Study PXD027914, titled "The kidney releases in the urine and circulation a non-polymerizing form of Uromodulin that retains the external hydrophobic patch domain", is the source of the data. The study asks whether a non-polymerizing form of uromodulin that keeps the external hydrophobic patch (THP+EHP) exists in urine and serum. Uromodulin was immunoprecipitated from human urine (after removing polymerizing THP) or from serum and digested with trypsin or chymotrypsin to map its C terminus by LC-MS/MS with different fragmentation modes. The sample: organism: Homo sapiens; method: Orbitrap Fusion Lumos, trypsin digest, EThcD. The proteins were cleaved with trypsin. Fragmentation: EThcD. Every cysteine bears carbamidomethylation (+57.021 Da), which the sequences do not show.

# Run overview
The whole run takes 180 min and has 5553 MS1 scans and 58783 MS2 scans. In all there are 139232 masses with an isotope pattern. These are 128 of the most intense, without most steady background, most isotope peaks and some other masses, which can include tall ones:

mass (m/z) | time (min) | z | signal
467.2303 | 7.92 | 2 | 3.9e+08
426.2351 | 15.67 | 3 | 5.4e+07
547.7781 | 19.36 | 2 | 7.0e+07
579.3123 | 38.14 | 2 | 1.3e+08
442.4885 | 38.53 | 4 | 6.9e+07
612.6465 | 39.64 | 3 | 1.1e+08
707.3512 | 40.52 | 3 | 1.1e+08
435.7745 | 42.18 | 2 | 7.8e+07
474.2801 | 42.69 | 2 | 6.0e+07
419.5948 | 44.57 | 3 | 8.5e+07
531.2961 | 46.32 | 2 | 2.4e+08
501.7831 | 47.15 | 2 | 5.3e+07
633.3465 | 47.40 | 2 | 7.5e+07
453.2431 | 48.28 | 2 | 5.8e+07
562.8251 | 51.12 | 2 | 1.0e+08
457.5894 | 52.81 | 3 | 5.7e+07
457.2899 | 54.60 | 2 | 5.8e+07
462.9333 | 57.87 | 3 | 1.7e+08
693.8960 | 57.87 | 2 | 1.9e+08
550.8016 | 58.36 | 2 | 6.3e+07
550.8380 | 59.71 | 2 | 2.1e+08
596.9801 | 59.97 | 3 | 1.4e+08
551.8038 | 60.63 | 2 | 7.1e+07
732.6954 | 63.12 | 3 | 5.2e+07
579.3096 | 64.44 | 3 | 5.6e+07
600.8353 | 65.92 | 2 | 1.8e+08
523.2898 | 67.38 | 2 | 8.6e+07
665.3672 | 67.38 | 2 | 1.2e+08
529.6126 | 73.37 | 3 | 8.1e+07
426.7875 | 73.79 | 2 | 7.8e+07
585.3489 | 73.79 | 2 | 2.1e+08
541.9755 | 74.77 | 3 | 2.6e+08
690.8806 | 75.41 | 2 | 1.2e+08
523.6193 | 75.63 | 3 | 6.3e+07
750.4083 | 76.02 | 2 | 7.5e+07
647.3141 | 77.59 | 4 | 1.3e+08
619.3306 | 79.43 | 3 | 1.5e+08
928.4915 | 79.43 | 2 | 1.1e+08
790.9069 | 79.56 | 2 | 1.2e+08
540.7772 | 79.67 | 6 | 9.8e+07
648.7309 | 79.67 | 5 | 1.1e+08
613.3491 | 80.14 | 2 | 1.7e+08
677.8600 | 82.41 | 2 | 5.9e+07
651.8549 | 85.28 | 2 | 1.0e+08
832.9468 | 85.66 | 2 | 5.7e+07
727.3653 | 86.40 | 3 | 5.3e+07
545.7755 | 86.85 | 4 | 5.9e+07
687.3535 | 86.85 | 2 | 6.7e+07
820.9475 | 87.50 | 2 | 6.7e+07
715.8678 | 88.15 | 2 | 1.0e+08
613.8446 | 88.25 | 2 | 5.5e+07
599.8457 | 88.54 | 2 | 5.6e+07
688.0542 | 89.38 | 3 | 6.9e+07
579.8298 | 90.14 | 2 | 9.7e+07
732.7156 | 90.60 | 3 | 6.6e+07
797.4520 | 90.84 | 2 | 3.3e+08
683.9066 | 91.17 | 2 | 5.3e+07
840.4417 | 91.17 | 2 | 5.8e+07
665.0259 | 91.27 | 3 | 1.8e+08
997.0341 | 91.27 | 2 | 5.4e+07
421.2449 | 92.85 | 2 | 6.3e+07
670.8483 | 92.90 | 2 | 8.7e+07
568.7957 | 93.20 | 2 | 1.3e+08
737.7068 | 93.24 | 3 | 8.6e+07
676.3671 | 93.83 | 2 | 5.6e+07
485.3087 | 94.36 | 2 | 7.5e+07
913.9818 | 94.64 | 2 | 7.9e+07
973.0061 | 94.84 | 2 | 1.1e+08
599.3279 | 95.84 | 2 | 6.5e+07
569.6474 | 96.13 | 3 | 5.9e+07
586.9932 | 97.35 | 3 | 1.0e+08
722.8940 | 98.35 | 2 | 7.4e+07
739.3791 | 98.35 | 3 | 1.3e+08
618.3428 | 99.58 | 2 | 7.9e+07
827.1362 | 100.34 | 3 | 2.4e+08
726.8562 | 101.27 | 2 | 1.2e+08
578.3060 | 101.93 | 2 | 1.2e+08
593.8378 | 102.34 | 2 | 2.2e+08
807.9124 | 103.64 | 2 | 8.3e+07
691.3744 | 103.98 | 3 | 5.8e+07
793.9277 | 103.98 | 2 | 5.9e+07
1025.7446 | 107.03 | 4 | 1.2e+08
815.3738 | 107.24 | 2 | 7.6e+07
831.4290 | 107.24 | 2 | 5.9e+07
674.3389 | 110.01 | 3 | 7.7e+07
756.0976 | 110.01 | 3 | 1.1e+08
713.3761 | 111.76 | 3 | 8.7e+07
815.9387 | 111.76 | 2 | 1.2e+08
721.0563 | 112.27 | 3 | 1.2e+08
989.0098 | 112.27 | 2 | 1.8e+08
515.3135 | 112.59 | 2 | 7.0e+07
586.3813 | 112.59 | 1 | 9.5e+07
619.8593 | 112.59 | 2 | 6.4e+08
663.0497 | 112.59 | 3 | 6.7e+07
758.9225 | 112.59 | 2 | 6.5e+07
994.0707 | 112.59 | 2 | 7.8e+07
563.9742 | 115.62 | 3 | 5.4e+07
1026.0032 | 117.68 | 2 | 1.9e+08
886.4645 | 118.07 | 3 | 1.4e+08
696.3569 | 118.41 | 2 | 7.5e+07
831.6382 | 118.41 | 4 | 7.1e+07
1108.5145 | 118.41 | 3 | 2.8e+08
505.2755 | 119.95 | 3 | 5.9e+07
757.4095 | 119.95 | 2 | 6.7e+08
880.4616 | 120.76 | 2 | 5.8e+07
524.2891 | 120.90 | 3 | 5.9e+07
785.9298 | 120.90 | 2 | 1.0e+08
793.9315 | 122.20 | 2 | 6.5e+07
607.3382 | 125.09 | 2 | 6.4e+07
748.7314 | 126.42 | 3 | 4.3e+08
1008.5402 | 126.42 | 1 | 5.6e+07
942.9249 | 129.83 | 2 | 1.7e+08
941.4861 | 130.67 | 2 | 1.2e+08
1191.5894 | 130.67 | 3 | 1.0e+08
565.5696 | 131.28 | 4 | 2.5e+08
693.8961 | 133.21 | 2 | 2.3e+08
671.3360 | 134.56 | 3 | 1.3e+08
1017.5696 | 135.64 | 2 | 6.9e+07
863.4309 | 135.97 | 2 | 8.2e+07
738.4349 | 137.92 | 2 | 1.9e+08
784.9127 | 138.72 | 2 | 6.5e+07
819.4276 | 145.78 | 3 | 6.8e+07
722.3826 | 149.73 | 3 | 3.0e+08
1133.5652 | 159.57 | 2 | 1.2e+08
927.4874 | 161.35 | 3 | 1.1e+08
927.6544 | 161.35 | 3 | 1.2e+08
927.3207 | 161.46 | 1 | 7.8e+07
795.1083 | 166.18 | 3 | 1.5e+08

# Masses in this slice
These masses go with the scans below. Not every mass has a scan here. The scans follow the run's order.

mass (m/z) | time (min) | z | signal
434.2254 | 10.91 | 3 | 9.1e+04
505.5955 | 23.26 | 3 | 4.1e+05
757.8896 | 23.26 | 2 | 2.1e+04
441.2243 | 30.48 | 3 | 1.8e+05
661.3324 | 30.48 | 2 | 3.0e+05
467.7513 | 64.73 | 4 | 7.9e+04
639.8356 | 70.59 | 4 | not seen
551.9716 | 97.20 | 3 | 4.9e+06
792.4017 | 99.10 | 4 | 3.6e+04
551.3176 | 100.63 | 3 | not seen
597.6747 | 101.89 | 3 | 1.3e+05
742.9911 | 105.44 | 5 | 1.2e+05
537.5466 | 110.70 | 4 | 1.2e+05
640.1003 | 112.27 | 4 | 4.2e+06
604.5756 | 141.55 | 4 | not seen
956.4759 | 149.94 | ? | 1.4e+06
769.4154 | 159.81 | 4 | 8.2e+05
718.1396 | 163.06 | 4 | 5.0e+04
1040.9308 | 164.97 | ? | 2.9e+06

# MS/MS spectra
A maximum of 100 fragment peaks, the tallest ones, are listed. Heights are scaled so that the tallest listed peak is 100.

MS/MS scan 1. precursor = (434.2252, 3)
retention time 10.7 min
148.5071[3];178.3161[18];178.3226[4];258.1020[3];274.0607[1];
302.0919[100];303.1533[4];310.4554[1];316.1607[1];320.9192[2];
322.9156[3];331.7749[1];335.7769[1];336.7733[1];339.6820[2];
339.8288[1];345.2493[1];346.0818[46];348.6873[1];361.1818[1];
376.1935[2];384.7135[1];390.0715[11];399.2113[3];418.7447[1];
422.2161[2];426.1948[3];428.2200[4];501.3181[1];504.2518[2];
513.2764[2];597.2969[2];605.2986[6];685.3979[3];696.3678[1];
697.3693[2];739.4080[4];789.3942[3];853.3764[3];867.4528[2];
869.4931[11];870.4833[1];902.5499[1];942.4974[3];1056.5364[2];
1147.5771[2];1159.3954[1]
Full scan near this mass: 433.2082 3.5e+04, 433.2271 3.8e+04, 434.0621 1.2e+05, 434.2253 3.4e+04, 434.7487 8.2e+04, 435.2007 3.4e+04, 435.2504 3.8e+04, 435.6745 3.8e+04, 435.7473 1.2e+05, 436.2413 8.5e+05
Possible peptides:
1) HGITSTVTQNSR (prob. 90%)
Peak labels: 303.15 (y5^2), 339.68 (b7-H2O^2), 348.69 (b7^2), 361.18 (z3+H), 376.19 (y3), 399.21 (b8^2), 428.22 (precursor-H2O^3), 504.25 (y4), 513.28 (c5), 597.30 (b6), 605.30 (y5), 696.37 (b7), 789.39 (z7), 942.50 (c9), 1056.54 (c10), 1147.58 (z11)

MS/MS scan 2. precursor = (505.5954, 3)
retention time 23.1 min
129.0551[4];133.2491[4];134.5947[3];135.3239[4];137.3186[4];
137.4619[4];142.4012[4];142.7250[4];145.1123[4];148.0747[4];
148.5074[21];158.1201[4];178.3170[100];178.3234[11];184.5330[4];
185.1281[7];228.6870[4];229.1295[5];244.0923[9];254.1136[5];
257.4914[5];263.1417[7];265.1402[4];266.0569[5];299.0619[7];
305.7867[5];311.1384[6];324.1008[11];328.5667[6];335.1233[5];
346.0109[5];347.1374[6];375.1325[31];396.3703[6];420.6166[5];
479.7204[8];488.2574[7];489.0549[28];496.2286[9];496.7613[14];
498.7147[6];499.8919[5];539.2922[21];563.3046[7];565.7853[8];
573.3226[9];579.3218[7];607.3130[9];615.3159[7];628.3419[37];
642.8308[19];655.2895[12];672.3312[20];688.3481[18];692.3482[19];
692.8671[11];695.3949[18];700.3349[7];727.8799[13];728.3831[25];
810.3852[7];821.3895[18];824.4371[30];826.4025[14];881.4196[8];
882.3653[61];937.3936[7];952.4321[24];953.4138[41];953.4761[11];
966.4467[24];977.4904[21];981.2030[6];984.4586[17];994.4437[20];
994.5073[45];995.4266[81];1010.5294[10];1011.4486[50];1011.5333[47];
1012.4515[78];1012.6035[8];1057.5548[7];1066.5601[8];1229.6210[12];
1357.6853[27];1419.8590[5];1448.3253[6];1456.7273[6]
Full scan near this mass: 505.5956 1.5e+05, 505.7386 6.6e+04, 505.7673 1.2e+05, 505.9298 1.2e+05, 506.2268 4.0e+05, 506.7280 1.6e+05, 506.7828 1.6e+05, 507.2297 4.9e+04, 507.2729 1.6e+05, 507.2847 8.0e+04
Possible peptides:
1) DVAVHREEIYQR (prob. 99%)
Peak labels: 488.26 (y7-H2O^2), 539.29 (c5), 563.30 (z4), 565.79 (y8^2), 579.32 (y4), 607.31 (z9^2), 615.32 (y9^2), 642.83 (z10^2), 692.35 (z5), 695.39 (c6), 821.39 (z6), 824.44 (c7), 953.48 (c8), 977.49 (z7), 1066.56 (c9), 1357.69 (c11)

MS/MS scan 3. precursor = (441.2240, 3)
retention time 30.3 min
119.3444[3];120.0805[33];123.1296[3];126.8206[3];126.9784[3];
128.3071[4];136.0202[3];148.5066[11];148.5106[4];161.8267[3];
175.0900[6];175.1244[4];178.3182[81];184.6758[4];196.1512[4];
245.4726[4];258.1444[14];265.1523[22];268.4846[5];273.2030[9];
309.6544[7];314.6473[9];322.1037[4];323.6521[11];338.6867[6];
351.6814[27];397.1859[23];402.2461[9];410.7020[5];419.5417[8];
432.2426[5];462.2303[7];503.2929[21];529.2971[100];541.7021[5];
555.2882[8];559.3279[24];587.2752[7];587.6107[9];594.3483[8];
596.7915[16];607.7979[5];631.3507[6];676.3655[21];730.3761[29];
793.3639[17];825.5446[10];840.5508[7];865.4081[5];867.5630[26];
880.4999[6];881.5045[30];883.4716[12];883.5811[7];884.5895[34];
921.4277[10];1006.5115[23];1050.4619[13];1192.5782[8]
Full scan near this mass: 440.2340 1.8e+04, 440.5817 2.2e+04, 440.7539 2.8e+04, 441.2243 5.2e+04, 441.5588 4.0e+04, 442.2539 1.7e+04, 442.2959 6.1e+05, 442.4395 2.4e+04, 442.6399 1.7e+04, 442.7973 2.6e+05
Possible peptides:
1) RVETCFPVEGK (prob. 99%)
Peak labels: 120.08 (b2-NH3^2), 265.15 (y5^2), 273.20 (c2), 314.65 (b5-H2O^2), 323.65 (b5^2), 338.69 (y6^2), 397.19 (b6^2), 402.25 (c3), 432.24 (y4), 503.29 (c4), 529.30 (y5), 596.79 (c10^2), 676.37 (y6), 793.36 (b6), 921.43 (z8), 1006.51 (c8), 1050.46 (z9), 1192.58 (c10)

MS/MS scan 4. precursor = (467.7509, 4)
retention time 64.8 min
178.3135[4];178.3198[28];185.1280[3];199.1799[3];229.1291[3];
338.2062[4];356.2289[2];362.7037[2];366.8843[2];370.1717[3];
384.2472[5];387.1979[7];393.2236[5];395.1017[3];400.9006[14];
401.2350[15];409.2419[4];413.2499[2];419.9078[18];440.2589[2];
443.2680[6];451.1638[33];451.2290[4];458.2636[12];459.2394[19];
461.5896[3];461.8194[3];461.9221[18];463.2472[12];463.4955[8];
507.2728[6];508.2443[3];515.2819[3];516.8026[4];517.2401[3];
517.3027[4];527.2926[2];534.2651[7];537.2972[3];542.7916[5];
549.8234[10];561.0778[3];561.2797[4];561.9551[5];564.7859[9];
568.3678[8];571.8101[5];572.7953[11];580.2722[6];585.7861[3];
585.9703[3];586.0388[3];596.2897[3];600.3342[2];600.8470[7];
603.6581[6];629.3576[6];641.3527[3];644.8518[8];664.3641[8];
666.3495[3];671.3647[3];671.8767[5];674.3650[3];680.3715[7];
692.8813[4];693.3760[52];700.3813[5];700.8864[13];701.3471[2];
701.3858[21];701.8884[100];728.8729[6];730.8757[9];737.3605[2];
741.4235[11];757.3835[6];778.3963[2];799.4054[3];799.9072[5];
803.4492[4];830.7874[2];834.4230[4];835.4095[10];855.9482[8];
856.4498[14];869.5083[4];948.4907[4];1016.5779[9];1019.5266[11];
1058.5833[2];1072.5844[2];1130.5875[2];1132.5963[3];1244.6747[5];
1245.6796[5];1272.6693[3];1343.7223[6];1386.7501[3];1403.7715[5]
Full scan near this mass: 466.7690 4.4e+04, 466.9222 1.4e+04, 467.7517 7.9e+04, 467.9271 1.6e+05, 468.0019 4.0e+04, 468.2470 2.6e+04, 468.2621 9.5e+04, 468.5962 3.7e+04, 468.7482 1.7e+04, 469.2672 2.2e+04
Possible peptides:
1) IAGPGNTIDYIRDGHLR (prob. 99%)
Peak labels: 185.13 (b2), 356.23 (c4), 409.24 (z3), 413.25 (c5), 463.25 (precursor-H2O^4), 463.50 (precursor-NH3^4), 507.27 (z8^2), 515.28 (y8^2), 527.29 (c6), 561.96 (y15^3), 564.79 (z9^2), 572.80 (y9^2), 644.85 (c12^2), 728.87 (z12^2), 730.88 (c14^2), 741.42 (c8), 757.38 (z13^2), 799.41 (c15^2), 799.91 (c15^2 isotope), 834.42 (z15^2), 855.95 (c16^2), 856.45 (c9), 1132.60 (c11)

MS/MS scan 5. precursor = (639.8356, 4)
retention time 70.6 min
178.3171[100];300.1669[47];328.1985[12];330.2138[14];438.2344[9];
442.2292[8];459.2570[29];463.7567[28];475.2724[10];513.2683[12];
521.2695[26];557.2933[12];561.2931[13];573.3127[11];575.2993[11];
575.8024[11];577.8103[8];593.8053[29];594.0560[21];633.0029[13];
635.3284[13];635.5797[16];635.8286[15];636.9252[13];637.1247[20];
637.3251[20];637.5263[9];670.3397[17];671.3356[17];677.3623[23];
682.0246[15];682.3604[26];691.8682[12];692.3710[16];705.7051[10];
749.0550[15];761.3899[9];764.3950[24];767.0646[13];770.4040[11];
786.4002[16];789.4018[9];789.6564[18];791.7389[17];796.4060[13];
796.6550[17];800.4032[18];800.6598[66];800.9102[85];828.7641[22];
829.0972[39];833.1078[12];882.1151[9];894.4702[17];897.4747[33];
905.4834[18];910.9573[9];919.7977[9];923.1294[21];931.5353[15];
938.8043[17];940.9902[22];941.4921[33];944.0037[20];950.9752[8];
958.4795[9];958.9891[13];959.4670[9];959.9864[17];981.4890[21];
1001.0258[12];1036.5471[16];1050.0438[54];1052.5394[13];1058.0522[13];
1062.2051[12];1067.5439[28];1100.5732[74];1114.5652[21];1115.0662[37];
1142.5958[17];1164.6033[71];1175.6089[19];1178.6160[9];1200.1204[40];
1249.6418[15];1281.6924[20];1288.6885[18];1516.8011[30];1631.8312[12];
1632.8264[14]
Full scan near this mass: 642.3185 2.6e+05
Possible peptides:
1) AIQEAFSKPGELDIDRVNAQQAR (prob. 99%)
Peak labels: 330.21 (c3), 438.23 (b8^2), 442.23 (b4), 459.26 (c4), 463.76 (z8^2), 513.27 (b5), 521.27 (z9^2), 557.29 (z5), 561.29 (y15^3), 573.31 (y5), 577.81 (z10^2), 593.81 (y21^4), 594.06 (y21^4 isotope), 633.00 (y17^3), 635.33 (z11^2), 635.58 (precursor-NH3^4), 635.83 (precursor-NH3^4 isotope), 671.34 (z6), 677.36 (c6), 682.02 (y18^3), 682.36 (y18^3 isotope), 691.87 (z12^2), 692.37 (z12^2 isotope), 705.71 (y19^3), 764.40 (c7), 770.40 (z7), 829.10 (y22^3), 894.47 (c16^2), 897.47 (z16^2), 905.48 (y16^2), 940.99 (z17^2), 941.49 (z17^2 isotope), 944.00 (c17^2), 1001.03 (c18^2), 1036.55 (c19^2), 1050.04 (z19^2), 1058.05 (y19^2), 1100.57 (c20^2), 1114.57 (z20^2), 1115.07 (z20^2 isotope), 1164.60 (c21^2), 1175.61 (c11), 1200.12 (c22^2), 1288.69 (c12), 1516.80 (c14), 1631.83 (c15), 1632.83 (c15 isotope)

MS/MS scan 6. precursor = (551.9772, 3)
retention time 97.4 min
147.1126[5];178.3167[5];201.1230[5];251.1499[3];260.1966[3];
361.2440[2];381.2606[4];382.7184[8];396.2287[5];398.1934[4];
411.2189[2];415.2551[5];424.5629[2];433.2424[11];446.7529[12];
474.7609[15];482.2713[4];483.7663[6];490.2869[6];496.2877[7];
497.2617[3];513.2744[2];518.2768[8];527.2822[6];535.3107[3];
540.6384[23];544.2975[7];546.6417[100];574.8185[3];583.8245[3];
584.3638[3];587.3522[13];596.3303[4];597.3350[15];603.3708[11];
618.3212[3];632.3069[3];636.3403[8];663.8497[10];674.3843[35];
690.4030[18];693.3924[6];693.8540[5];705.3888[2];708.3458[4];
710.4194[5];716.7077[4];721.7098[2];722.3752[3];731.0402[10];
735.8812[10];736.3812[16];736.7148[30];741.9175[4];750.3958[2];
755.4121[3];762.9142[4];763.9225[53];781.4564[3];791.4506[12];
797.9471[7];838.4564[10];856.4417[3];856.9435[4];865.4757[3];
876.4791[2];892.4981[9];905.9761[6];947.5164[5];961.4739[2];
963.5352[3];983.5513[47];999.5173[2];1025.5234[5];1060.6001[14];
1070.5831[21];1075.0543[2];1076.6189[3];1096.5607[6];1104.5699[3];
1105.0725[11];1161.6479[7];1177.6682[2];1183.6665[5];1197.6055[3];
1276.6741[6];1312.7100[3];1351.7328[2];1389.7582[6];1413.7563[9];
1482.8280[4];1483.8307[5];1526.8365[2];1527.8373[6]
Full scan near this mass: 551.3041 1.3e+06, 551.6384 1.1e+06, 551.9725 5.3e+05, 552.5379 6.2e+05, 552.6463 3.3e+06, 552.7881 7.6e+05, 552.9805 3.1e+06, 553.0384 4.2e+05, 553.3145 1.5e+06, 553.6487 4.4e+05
Possible peptides:
1) LHLDELAATSLETLK (prob. 90%)
Peak labels: 147.11 (y1), 251.15 (b2), 260.20 (y2), 361.24 (y3), 381.26 (c3), 396.23 (y7^2), 490.29 (y4), 496.29 (c4), 587.35 (z5), 603.37 (y5), 674.38 (z6), 690.40 (y6), 762.91 (c14^2), 791.45 (y7)

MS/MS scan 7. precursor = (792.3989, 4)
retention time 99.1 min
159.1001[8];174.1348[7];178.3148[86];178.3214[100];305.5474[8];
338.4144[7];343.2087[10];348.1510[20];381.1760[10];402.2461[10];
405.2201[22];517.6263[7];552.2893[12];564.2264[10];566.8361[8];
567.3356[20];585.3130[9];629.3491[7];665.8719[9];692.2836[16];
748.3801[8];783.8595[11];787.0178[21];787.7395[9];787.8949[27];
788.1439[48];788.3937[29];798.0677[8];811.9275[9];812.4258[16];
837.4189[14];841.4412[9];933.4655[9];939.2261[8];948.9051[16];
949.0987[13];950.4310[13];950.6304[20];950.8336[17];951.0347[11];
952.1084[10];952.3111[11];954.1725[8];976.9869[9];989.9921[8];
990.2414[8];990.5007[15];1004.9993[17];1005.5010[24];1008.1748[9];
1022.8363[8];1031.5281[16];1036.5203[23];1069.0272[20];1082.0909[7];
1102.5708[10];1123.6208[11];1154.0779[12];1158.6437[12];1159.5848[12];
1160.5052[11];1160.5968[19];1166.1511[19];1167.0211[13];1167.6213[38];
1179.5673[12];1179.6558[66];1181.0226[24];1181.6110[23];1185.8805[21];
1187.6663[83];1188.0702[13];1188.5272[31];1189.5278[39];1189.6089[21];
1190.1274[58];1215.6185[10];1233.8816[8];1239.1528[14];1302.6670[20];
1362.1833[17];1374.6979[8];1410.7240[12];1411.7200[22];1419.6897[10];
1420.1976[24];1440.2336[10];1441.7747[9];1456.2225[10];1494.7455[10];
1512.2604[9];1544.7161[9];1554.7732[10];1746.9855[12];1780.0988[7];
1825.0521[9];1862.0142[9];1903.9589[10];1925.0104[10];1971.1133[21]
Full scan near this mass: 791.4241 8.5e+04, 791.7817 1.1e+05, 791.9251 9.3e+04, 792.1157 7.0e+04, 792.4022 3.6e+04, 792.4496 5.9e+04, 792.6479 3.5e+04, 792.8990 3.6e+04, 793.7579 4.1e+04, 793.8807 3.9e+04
Possible peptides:
1) ESGGDTQLPLSISADGKTPHQAVITAMDAAGK (prob. 90%)
Peak labels: 348.15 (c4), 564.23 (c6), 692.28 (c7), 787.89 (precursor-H2O^4), 788.14 (precursor-NH3^4), 788.39 (precursor-NH3^4 isotope), 811.93 (z16^2), 812.43 (z16^2 isotope), 837.42 (c17^2), 933.47 (z19^2), 976.99 (z20^2), 1005.00 (c20^2), 1005.50 (c20^2 isotope), 1031.53 (z11), 1069.03 (c21^2), 1154.08 (c23^2), 1159.58 (z12), 1160.60 (z12+H), 1181.61 (y24-NH3^2), 1190.13 (y24^2), 1215.62 (c12), 1362.18 (c27^2), 1410.72 (z28^2), 1419.69 (c28^2), 1420.20 (c28^2 isotope), 1494.75 (z15)

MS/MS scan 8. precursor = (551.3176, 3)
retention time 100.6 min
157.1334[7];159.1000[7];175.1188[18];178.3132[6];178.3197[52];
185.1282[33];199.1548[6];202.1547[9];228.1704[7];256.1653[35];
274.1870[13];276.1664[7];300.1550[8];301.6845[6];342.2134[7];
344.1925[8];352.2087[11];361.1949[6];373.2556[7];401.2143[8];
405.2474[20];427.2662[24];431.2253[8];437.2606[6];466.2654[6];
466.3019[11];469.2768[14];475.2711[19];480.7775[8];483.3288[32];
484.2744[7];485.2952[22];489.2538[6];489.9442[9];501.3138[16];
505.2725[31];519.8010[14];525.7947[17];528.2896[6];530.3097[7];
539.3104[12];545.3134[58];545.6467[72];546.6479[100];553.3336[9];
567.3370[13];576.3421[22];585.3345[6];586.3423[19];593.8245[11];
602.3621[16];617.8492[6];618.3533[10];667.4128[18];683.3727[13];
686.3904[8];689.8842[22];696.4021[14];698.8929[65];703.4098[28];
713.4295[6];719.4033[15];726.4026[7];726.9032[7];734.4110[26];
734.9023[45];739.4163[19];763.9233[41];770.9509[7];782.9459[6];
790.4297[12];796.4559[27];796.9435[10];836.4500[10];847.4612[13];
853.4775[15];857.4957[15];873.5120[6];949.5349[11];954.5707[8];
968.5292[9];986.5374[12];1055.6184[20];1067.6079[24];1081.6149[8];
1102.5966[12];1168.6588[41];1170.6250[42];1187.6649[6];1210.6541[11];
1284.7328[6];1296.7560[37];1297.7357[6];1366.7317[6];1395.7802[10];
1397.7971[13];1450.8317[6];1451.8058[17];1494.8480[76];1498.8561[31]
Possible peptides:
1) ALAPISPEGLTTQVVR (prob. 99%)
Peak labels: 157.13 (a2), 159.10 (z1), 175.12 (y1), 185.13 (b2), 202.15 (c2), 228.17 (a3), 256.17 (b3), 274.19 (y2), 300.16 (EGL internal), 301.68 (y5^2), 352.21 (y6^2), 373.26 (y3), 437.26 (y8^2), 466.27 (y13^3), 466.30 (b5), 483.33 (c5), 485.30 (z4), 489.94 (y14^3), 501.31 (y4), 545.31 (precursor-H2O^3), 545.65 (precursor-NH3^3), 553.33 (b6), 585.33 (y5-NH3), 586.34 (z5), 593.82 (y11^2), 602.36 (y5), 667.41 (c7), 689.88 (y13-H2O^2), 698.89 (y13^2), 703.41 (y6), 726.40 (z14^2), 726.90 (z14^2 isotope), 734.41 (y14^2), 782.95 (z15^2), 796.46 (c8), 836.45 (b9), 853.48 (c9), 857.50 (z8), 873.51 (y8), 949.53 (b10), 986.54 (z9), 1067.61 (c11), 1168.66 (c12), 1170.63 (z11), 1395.78 (c14), 1451.81 (z14), 1494.85 (c15)

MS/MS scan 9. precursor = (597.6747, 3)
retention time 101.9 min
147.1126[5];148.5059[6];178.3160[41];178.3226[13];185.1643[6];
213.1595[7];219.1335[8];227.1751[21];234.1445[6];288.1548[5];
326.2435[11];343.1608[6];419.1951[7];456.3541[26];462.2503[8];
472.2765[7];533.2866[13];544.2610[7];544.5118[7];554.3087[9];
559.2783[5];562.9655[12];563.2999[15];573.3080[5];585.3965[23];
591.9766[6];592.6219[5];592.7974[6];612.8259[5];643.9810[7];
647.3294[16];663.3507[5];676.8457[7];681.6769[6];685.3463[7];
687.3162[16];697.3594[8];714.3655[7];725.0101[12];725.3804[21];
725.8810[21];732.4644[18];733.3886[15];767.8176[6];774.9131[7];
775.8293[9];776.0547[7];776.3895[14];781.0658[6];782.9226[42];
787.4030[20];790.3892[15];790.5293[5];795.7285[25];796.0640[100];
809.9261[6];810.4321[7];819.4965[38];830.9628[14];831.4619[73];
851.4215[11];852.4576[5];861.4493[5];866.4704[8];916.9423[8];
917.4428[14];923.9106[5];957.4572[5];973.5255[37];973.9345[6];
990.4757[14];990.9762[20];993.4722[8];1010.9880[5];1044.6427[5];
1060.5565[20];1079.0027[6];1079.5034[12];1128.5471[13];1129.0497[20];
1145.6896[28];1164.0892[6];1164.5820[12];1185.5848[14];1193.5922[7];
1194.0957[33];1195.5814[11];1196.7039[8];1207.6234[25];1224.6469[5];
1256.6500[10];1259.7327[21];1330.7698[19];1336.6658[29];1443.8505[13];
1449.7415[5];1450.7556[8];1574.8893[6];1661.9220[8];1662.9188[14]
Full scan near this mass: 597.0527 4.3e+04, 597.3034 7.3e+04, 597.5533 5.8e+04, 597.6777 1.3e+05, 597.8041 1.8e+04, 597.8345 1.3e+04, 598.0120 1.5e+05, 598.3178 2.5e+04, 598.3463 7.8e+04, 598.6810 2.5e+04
Possible peptides:
1) LLVLEFSKPTNALMSK (prob. 99%)
Peak labels: 147.11 (y1), 185.16 (LV-CO internal), 213.16 (LV internal), 219.13 (z2+H), 227.18 (b2), 234.14 (y2), 326.24 (b3), 456.35 (c4), 462.25 (z4), 533.29 (z5), 585.40 (c5), 647.33 (z6), 663.35 (y6), 676.85 (y12^2), 725.38 (z13^2), 725.88 (z13^2 isotope), 732.46 (c6), 733.39 (y13^2), 774.91 (z14^2), 782.92 (y14^2), 819.50 (c7), 831.46 (c15^2), 861.45 (y8), 973.53 (z9), 1044.64 (c9), 1060.56 (z10), 1145.69 (c10), 1207.62 (z11), 1259.73 (c11), 1330.77 (c12), 1336.67 (z12), 1443.85 (c13), 1449.74 (z13), 1450.76 (z13+H), 1574.89 (c14), 1661.92 (c15), 1662.92 (z15+H)

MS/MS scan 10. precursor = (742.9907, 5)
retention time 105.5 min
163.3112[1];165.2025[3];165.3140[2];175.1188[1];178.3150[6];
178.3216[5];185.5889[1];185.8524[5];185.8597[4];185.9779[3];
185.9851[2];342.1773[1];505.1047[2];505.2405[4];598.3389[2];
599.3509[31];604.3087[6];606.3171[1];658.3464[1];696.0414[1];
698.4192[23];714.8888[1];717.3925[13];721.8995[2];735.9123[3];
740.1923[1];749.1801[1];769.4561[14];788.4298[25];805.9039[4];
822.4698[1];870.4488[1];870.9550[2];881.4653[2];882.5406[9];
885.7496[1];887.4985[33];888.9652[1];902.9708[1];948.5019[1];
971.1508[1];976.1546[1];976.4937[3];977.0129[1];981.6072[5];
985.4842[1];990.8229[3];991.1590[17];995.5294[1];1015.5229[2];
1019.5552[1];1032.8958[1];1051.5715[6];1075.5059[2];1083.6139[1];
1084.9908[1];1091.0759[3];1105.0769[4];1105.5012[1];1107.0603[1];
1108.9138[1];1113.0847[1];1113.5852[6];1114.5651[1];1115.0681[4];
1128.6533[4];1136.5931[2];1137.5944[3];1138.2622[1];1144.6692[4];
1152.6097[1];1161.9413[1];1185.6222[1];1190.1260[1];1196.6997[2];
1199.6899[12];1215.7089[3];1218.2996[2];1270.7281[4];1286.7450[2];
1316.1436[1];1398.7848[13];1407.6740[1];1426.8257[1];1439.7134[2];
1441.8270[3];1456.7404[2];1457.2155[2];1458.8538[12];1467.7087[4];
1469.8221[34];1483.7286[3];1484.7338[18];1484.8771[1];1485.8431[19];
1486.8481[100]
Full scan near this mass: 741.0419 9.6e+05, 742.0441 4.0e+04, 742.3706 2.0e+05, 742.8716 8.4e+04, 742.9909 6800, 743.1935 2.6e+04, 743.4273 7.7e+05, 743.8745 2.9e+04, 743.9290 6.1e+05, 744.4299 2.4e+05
Possible peptides: no confident match
Several fragments fit a peptide of similar m/z: AQAAYVLAVPVIDR (2+), giving 175.12 (y1), 342.18 (b4), 505.24 (b5), 599.35 (y5), 604.31 (b6), 698.42 (y6), 717.39 (b7), 769.46 (y7), 788.43 (b8), 882.54 (y8), 887.50 (b9), 981.61 (y9), 1083.61 (b11), 1144.67 (y10), 1196.70 (b12), 1215.71 (y11), 1286.75 (y12)

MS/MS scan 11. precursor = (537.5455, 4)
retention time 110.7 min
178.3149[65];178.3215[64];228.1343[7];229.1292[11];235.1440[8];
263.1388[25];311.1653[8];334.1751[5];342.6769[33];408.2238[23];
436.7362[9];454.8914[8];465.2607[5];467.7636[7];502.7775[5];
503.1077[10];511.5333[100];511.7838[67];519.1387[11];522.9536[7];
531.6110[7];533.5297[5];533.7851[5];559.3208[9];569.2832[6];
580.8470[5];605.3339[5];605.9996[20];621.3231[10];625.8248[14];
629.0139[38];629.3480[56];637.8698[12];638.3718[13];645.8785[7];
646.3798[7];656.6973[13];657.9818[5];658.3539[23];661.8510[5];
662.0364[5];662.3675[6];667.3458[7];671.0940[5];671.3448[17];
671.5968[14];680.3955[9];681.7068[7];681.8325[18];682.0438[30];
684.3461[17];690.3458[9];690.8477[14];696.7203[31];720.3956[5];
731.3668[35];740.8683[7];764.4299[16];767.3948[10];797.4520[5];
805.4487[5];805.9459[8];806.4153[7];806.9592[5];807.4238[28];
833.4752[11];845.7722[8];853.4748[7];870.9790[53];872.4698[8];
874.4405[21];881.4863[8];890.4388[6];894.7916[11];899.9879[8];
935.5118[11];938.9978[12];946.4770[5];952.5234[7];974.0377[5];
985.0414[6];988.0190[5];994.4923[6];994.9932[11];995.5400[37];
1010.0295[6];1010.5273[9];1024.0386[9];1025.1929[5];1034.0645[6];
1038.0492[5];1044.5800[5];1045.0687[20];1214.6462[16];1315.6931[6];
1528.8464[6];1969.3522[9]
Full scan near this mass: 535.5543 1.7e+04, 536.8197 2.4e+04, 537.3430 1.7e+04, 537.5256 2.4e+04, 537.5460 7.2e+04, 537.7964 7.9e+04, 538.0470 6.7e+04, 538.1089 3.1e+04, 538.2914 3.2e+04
Possible peptides:
1) YVAGEVTHNLLTLVHPDLR (prob. 99%)
Peak labels: 228.13 (VAG internal), 235.14 (a2), 263.14 (b2), 311.17 (z5^2), 334.18 (b3), 408.22 (c4), 467.76 (z8^2), 580.85 (z10^2), 605.33 (y16^3), 621.32 (z5), 629.01 (y17^3), 629.35 (y17^3 isotope), 637.87 (z11^2), 638.37 (z11^2 isotope), 645.88 (y11^2), 646.38 (y11^2 isotope), 656.70 (z18^3), 658.35 (c12^2), 662.04 (y18^3), 662.37 (y18^3 isotope), 720.40 (z6), 764.43 (c14^2), 805.95 (y14-NH3^2), 833.48 (z7), 870.98 (z15^2), 874.44 (c8), 881.49 (c16^2), 939.00 (c17^2), 995.54 (c18^2), 1214.65 (c11), 1315.69 (c12), 1528.85 (y13)

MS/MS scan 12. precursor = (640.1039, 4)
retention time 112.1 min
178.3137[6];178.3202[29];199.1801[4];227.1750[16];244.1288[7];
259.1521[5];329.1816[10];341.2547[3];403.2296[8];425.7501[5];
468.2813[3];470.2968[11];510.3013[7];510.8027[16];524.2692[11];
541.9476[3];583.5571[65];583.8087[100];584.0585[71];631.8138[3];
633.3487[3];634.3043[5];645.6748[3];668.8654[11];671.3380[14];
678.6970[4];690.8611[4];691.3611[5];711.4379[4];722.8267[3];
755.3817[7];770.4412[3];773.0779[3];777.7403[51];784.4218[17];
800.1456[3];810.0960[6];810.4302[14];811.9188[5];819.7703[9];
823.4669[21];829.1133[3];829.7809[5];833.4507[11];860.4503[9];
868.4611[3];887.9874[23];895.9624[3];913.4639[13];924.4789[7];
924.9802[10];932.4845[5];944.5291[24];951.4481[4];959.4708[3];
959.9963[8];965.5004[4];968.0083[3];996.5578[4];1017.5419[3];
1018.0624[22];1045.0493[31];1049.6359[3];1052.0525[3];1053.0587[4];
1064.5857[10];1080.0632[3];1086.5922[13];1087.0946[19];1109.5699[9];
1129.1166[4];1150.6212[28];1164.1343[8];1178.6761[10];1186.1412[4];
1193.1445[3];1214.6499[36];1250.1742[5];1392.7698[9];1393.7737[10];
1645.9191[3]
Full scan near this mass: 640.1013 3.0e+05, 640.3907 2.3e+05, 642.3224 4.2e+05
Possible peptides:
1) LLPEAVAQLPEDVRPEIFHQAGK (prob. 90%)
Peak labels: 199.18 (a2), 227.18 (b2), 259.15 (z3), 341.25 (c3), 403.23 (y4), 470.30 (c4), 524.27 (z5), 583.56 (y21^4), 583.81 (z10^2), 633.35 (z11^2), 645.67 (y17^3), 671.34 (z6), 678.70 (y18^3), 690.86 (z12^2), 691.36 (z12^2 isotope), 711.44 (c7), 755.38 (z13^2), 777.74 (y21^3), 784.42 (z7), 810.10 (c22^3), 810.43 (c22^3 isotope), 811.92 (y14^2), 823.47 (c15^2), 860.45 (z15^2), 868.46 (y15^2), 887.99 (c16^2), 913.46 (z8), 924.48 (z16^2), 924.98 (z16^2 isotope), 932.48 (y16^2), 944.53 (c17^2), 960.00 (z17^2), 968.01 (y17^2), 1017.54 (y18^2), 1018.06 (c18^2), 1045.05 (z19^2), 1049.64 (c10), 1053.06 (y19^2), 1086.59 (c19^2), 1087.09 (c19^2 isotope), 1109.57 (z20^2), 1150.62 (c20^2), 1178.68 (c11), 1186.14 (c21^2), 1214.65 (c22^2), 1392.77 (c13), 1393.77 (c13 isotope), 1645.92 (c15)

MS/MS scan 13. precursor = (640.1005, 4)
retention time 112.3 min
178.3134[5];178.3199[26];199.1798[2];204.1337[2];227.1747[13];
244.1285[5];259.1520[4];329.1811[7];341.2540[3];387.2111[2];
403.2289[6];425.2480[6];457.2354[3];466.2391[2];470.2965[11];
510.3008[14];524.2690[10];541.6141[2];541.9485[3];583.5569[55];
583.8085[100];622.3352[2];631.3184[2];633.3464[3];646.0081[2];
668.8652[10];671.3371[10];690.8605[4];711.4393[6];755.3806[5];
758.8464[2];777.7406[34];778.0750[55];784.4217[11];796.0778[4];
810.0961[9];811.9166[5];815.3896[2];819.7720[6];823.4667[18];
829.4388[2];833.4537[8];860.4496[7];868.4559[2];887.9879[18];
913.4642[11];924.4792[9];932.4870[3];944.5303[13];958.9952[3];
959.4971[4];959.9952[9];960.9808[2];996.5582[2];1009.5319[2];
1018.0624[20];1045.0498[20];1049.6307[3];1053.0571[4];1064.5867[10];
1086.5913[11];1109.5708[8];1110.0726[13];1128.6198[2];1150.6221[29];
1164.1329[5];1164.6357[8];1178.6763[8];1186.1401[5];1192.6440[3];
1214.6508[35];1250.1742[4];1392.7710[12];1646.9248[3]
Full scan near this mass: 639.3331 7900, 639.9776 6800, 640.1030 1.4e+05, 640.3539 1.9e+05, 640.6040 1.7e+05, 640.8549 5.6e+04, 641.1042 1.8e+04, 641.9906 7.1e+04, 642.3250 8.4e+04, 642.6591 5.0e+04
Same precursor as scan 12 and at about the same time. Shared peaks include that scan's z11^2, z12^2, z13^2, z15^2, z16^2, z17^2, z19^2 and z20^2.
Possible peptides:
1) LLPEAVAQLPEDVRPEIFHQAGK (prob. 99%)
Peak labels: 199.18 (a2), 204.13 (y2), 227.17 (b2), 259.15 (z3), 341.25 (c3), 387.21 (z4), 403.23 (y4), 457.24 (z8^2), 470.30 (c4), 524.27 (z5), 541.61 (y14^3), 541.95 (y14^3 isotope), 583.56 (y21^4), 583.81 (z10^2), 633.35 (z11^2), 671.34 (z6), 690.86 (z12^2), 711.44 (c7), 755.38 (z13^2), 777.74 (y21^3), 778.08 (y21^3 isotope), 784.42 (z7), 810.10 (c22^3), 811.92 (y14^2), 823.47 (c15^2), 860.45 (z15^2), 868.46 (y15^2), 887.99 (c16^2), 913.46 (z8), 924.48 (z16^2), 932.49 (y16^2), 944.53 (c17^2), 959.00 (y17-H2O^2), 959.50 (y17-NH3^2), 960.00 (z17^2), 1018.06 (c18^2), 1045.05 (z19^2), 1049.63 (c10), 1053.06 (y19^2), 1086.59 (c19^2), 1109.57 (z20^2), 1110.07 (z20^2 isotope), 1150.62 (c20^2), 1164.64 (y10-H2O), 1178.68 (c11), 1186.14 (c21^2), 1214.65 (c22^2), 1392.77 (c13)

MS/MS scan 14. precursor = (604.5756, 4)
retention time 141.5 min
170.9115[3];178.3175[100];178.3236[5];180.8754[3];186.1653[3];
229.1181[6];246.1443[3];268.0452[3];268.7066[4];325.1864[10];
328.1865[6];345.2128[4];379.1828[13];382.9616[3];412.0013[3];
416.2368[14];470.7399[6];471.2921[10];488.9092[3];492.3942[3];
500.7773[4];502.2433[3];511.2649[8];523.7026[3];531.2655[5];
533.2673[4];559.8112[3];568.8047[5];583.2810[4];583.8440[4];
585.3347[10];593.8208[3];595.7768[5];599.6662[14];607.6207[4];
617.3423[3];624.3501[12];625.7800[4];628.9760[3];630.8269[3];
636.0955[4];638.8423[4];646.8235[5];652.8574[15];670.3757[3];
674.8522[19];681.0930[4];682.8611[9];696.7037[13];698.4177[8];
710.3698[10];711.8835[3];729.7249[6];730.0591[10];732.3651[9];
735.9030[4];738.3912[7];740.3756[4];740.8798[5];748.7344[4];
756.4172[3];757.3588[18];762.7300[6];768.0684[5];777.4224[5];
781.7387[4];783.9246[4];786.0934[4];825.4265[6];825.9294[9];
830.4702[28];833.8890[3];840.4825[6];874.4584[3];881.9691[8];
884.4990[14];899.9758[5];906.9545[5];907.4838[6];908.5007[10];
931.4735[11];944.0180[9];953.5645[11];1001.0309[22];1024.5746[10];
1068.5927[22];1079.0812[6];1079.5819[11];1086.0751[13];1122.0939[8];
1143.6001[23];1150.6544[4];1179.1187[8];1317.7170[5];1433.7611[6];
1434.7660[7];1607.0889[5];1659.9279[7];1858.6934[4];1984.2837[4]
Possible peptides:
1) IDVPLDIGLDDLHLIEPDREK (prob. 99%)
Peak labels: 229.12 (b2), 246.14 (c2), 328.19 (b3), 345.21 (c3), 379.18 (z6^2), 416.24 (z3), 531.27 (z4), 568.80 (y9^2), 617.34 (z10^2), 670.38 (c6), 674.85 (z11^2), 682.86 (y11^2), 696.70 (y18^3), 729.72 (y19^3), 730.06 (y19^3 isotope), 732.37 (z12^2), 740.38 (y12^2), 740.88 (y12^2 isotope), 757.36 (z6), 762.73 (c20^3), 768.07 (y20^3), 825.43 (y14^2), 825.93 (y14^2 isotope), 830.47 (c15^2), 840.48 (c8), 881.97 (y15^2), 931.47 (z16^2), 953.56 (c9), 1001.03 (c18^2), 1068.59 (c10), 1079.08 (c19^2), 1079.58 (c19^2 isotope), 1086.08 (z19^2), 1143.60 (c20^2), 1433.76 (c13), 1434.77 (c13 isotope), 1659.93 (c15)

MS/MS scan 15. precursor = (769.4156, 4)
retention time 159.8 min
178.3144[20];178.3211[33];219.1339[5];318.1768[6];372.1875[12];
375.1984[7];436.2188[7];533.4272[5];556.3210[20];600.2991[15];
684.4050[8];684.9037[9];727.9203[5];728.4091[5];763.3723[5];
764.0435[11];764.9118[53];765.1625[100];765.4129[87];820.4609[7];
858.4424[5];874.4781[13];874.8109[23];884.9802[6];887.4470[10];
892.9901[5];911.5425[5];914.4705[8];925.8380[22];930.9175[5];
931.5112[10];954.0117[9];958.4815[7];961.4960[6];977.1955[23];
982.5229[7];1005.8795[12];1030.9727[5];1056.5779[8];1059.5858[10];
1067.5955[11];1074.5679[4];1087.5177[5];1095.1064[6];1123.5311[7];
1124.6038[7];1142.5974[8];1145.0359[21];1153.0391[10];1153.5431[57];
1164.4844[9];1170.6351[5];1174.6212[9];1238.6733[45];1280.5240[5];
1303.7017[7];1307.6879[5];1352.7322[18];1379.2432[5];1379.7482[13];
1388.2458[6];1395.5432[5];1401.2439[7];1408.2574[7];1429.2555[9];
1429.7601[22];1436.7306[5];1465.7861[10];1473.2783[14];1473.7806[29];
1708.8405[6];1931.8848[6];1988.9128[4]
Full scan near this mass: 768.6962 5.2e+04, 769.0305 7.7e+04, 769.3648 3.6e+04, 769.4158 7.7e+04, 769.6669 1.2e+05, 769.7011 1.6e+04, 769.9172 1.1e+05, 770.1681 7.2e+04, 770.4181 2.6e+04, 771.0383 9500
Possible peptides:
1) EGPAVESISALVHEGQSLVVQVTKDPIGSK (prob. 99%)
Peak labels: 219.13 (z2+H), 372.19 (c4), 436.22 (b5-H2O), 600.30 (c6), 684.41 (z13^2), 684.90 (z13^2 isotope), 727.92 (z14^2), 728.41 (z7), 764.91 (precursor-H2O^4), 765.16 (precursor-NH3^4), 765.41 (precursor-NH3^4 isotope), 820.46 (z16^2), 874.48 (y25^3), 874.81 (y25^3 isotope), 884.98 (z17^2), 887.45 (c9), 892.99 (y17^2), 925.84 (z27^3), 958.48 (c10), 977.20 (z29^3), 1056.58 (z10), 1059.59 (z20^2), 1067.60 (y20^2), 1074.57 (c21^2), 1095.11 (z21^2), 1170.64 (c12), 1174.62 (c23^2), 1238.67 (c24^2), 1307.69 (c13), 1352.73 (z26^2), 1388.25 (z27^2), 1401.24 (c27^2), 1429.76 (c28^2), 1436.73 (c14), 1708.84 (c17)

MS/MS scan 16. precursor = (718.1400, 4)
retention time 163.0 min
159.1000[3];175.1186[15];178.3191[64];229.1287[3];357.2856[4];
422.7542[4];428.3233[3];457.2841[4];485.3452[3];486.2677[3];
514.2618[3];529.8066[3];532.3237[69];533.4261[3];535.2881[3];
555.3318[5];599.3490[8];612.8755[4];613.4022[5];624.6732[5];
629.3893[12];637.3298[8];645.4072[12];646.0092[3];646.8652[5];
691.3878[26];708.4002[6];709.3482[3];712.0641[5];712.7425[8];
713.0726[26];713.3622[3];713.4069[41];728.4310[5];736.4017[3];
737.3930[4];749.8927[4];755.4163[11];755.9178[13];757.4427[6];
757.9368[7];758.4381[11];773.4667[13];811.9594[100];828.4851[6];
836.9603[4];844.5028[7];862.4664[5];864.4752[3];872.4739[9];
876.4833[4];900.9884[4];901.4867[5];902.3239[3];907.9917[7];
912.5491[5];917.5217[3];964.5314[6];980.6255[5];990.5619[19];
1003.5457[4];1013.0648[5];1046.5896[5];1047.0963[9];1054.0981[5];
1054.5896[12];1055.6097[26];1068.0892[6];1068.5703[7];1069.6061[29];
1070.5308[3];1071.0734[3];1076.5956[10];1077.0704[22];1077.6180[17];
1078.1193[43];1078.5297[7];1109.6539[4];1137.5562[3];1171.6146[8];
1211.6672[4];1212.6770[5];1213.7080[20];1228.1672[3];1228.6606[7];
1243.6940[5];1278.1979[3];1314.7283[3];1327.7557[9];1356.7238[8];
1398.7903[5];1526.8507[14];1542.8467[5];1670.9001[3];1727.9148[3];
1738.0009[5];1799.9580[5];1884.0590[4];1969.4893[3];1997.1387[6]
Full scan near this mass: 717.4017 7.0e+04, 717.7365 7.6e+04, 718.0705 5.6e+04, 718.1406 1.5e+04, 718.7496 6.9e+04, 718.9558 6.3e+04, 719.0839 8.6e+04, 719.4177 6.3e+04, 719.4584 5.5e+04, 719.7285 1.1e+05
Possible peptides:
1) GWGESVIIGVAGAGQEIATRPFQLVTGR (prob. 90%)
Peak labels: 159.10 (z1), 175.12 (y1), 624.67 (y18^3), 736.40 (z13^2), 836.96 (y15^2), 864.48 (z16^2), 872.47 (y16^2), 900.99 (y17^2), 901.49 (y17^2 isotope), 917.52 (y8), 1055.61 (y9-H2O), 1171.61 (c23^2), 1211.67 (y24-H2O^2), 1212.68 (z24^2), 1228.17 (c24^2), 1228.66 (c24^2 isotope), 1356.72 (c27^2), 1727.91 (z16)
Probably mixed in: LLLAGQDLATISNAQIPFLR (3+), giving 532.32 (y4), 645.41 (y5), 773.47 (y6), 844.50 (y7), 1109.65 (b11)

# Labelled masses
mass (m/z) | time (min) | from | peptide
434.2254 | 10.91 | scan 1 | HGITSTVTQNSR
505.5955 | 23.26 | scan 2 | DVAVHREEIYQR
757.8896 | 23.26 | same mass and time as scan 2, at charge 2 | DVAVHREEIYQR
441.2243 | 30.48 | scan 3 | RVETCFPVEGK
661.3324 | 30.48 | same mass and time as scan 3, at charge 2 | RVETCFPVEGK
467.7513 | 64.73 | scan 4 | IAGPGNTIDYIRDGHLR
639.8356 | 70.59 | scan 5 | AIQEAFSKPGELDIDRVNAQQAR
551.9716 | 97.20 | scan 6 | LHLDELAATSLETLK
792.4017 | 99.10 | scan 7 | ESGGDTQLPLSISADGKTPHQAVITAMDAAGK
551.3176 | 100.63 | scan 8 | ALAPISPEGLTTQVVR
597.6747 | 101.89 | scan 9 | LLVLEFSKPTNALMSK
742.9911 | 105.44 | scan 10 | unknown
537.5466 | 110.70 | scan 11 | YVAGEVTHNLLTLVHPDLR
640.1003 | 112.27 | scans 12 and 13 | LLPEAVAQLPEDVRPEIFHQAGK
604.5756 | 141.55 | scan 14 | IDVPLDIGLDDLHLIEPDREK
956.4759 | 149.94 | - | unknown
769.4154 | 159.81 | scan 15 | EGPAVESISALVHEGQSLVVQVTKDPIGSK
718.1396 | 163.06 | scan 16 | GWGESVIIGVAGAGQEIATRPFQLVTGR
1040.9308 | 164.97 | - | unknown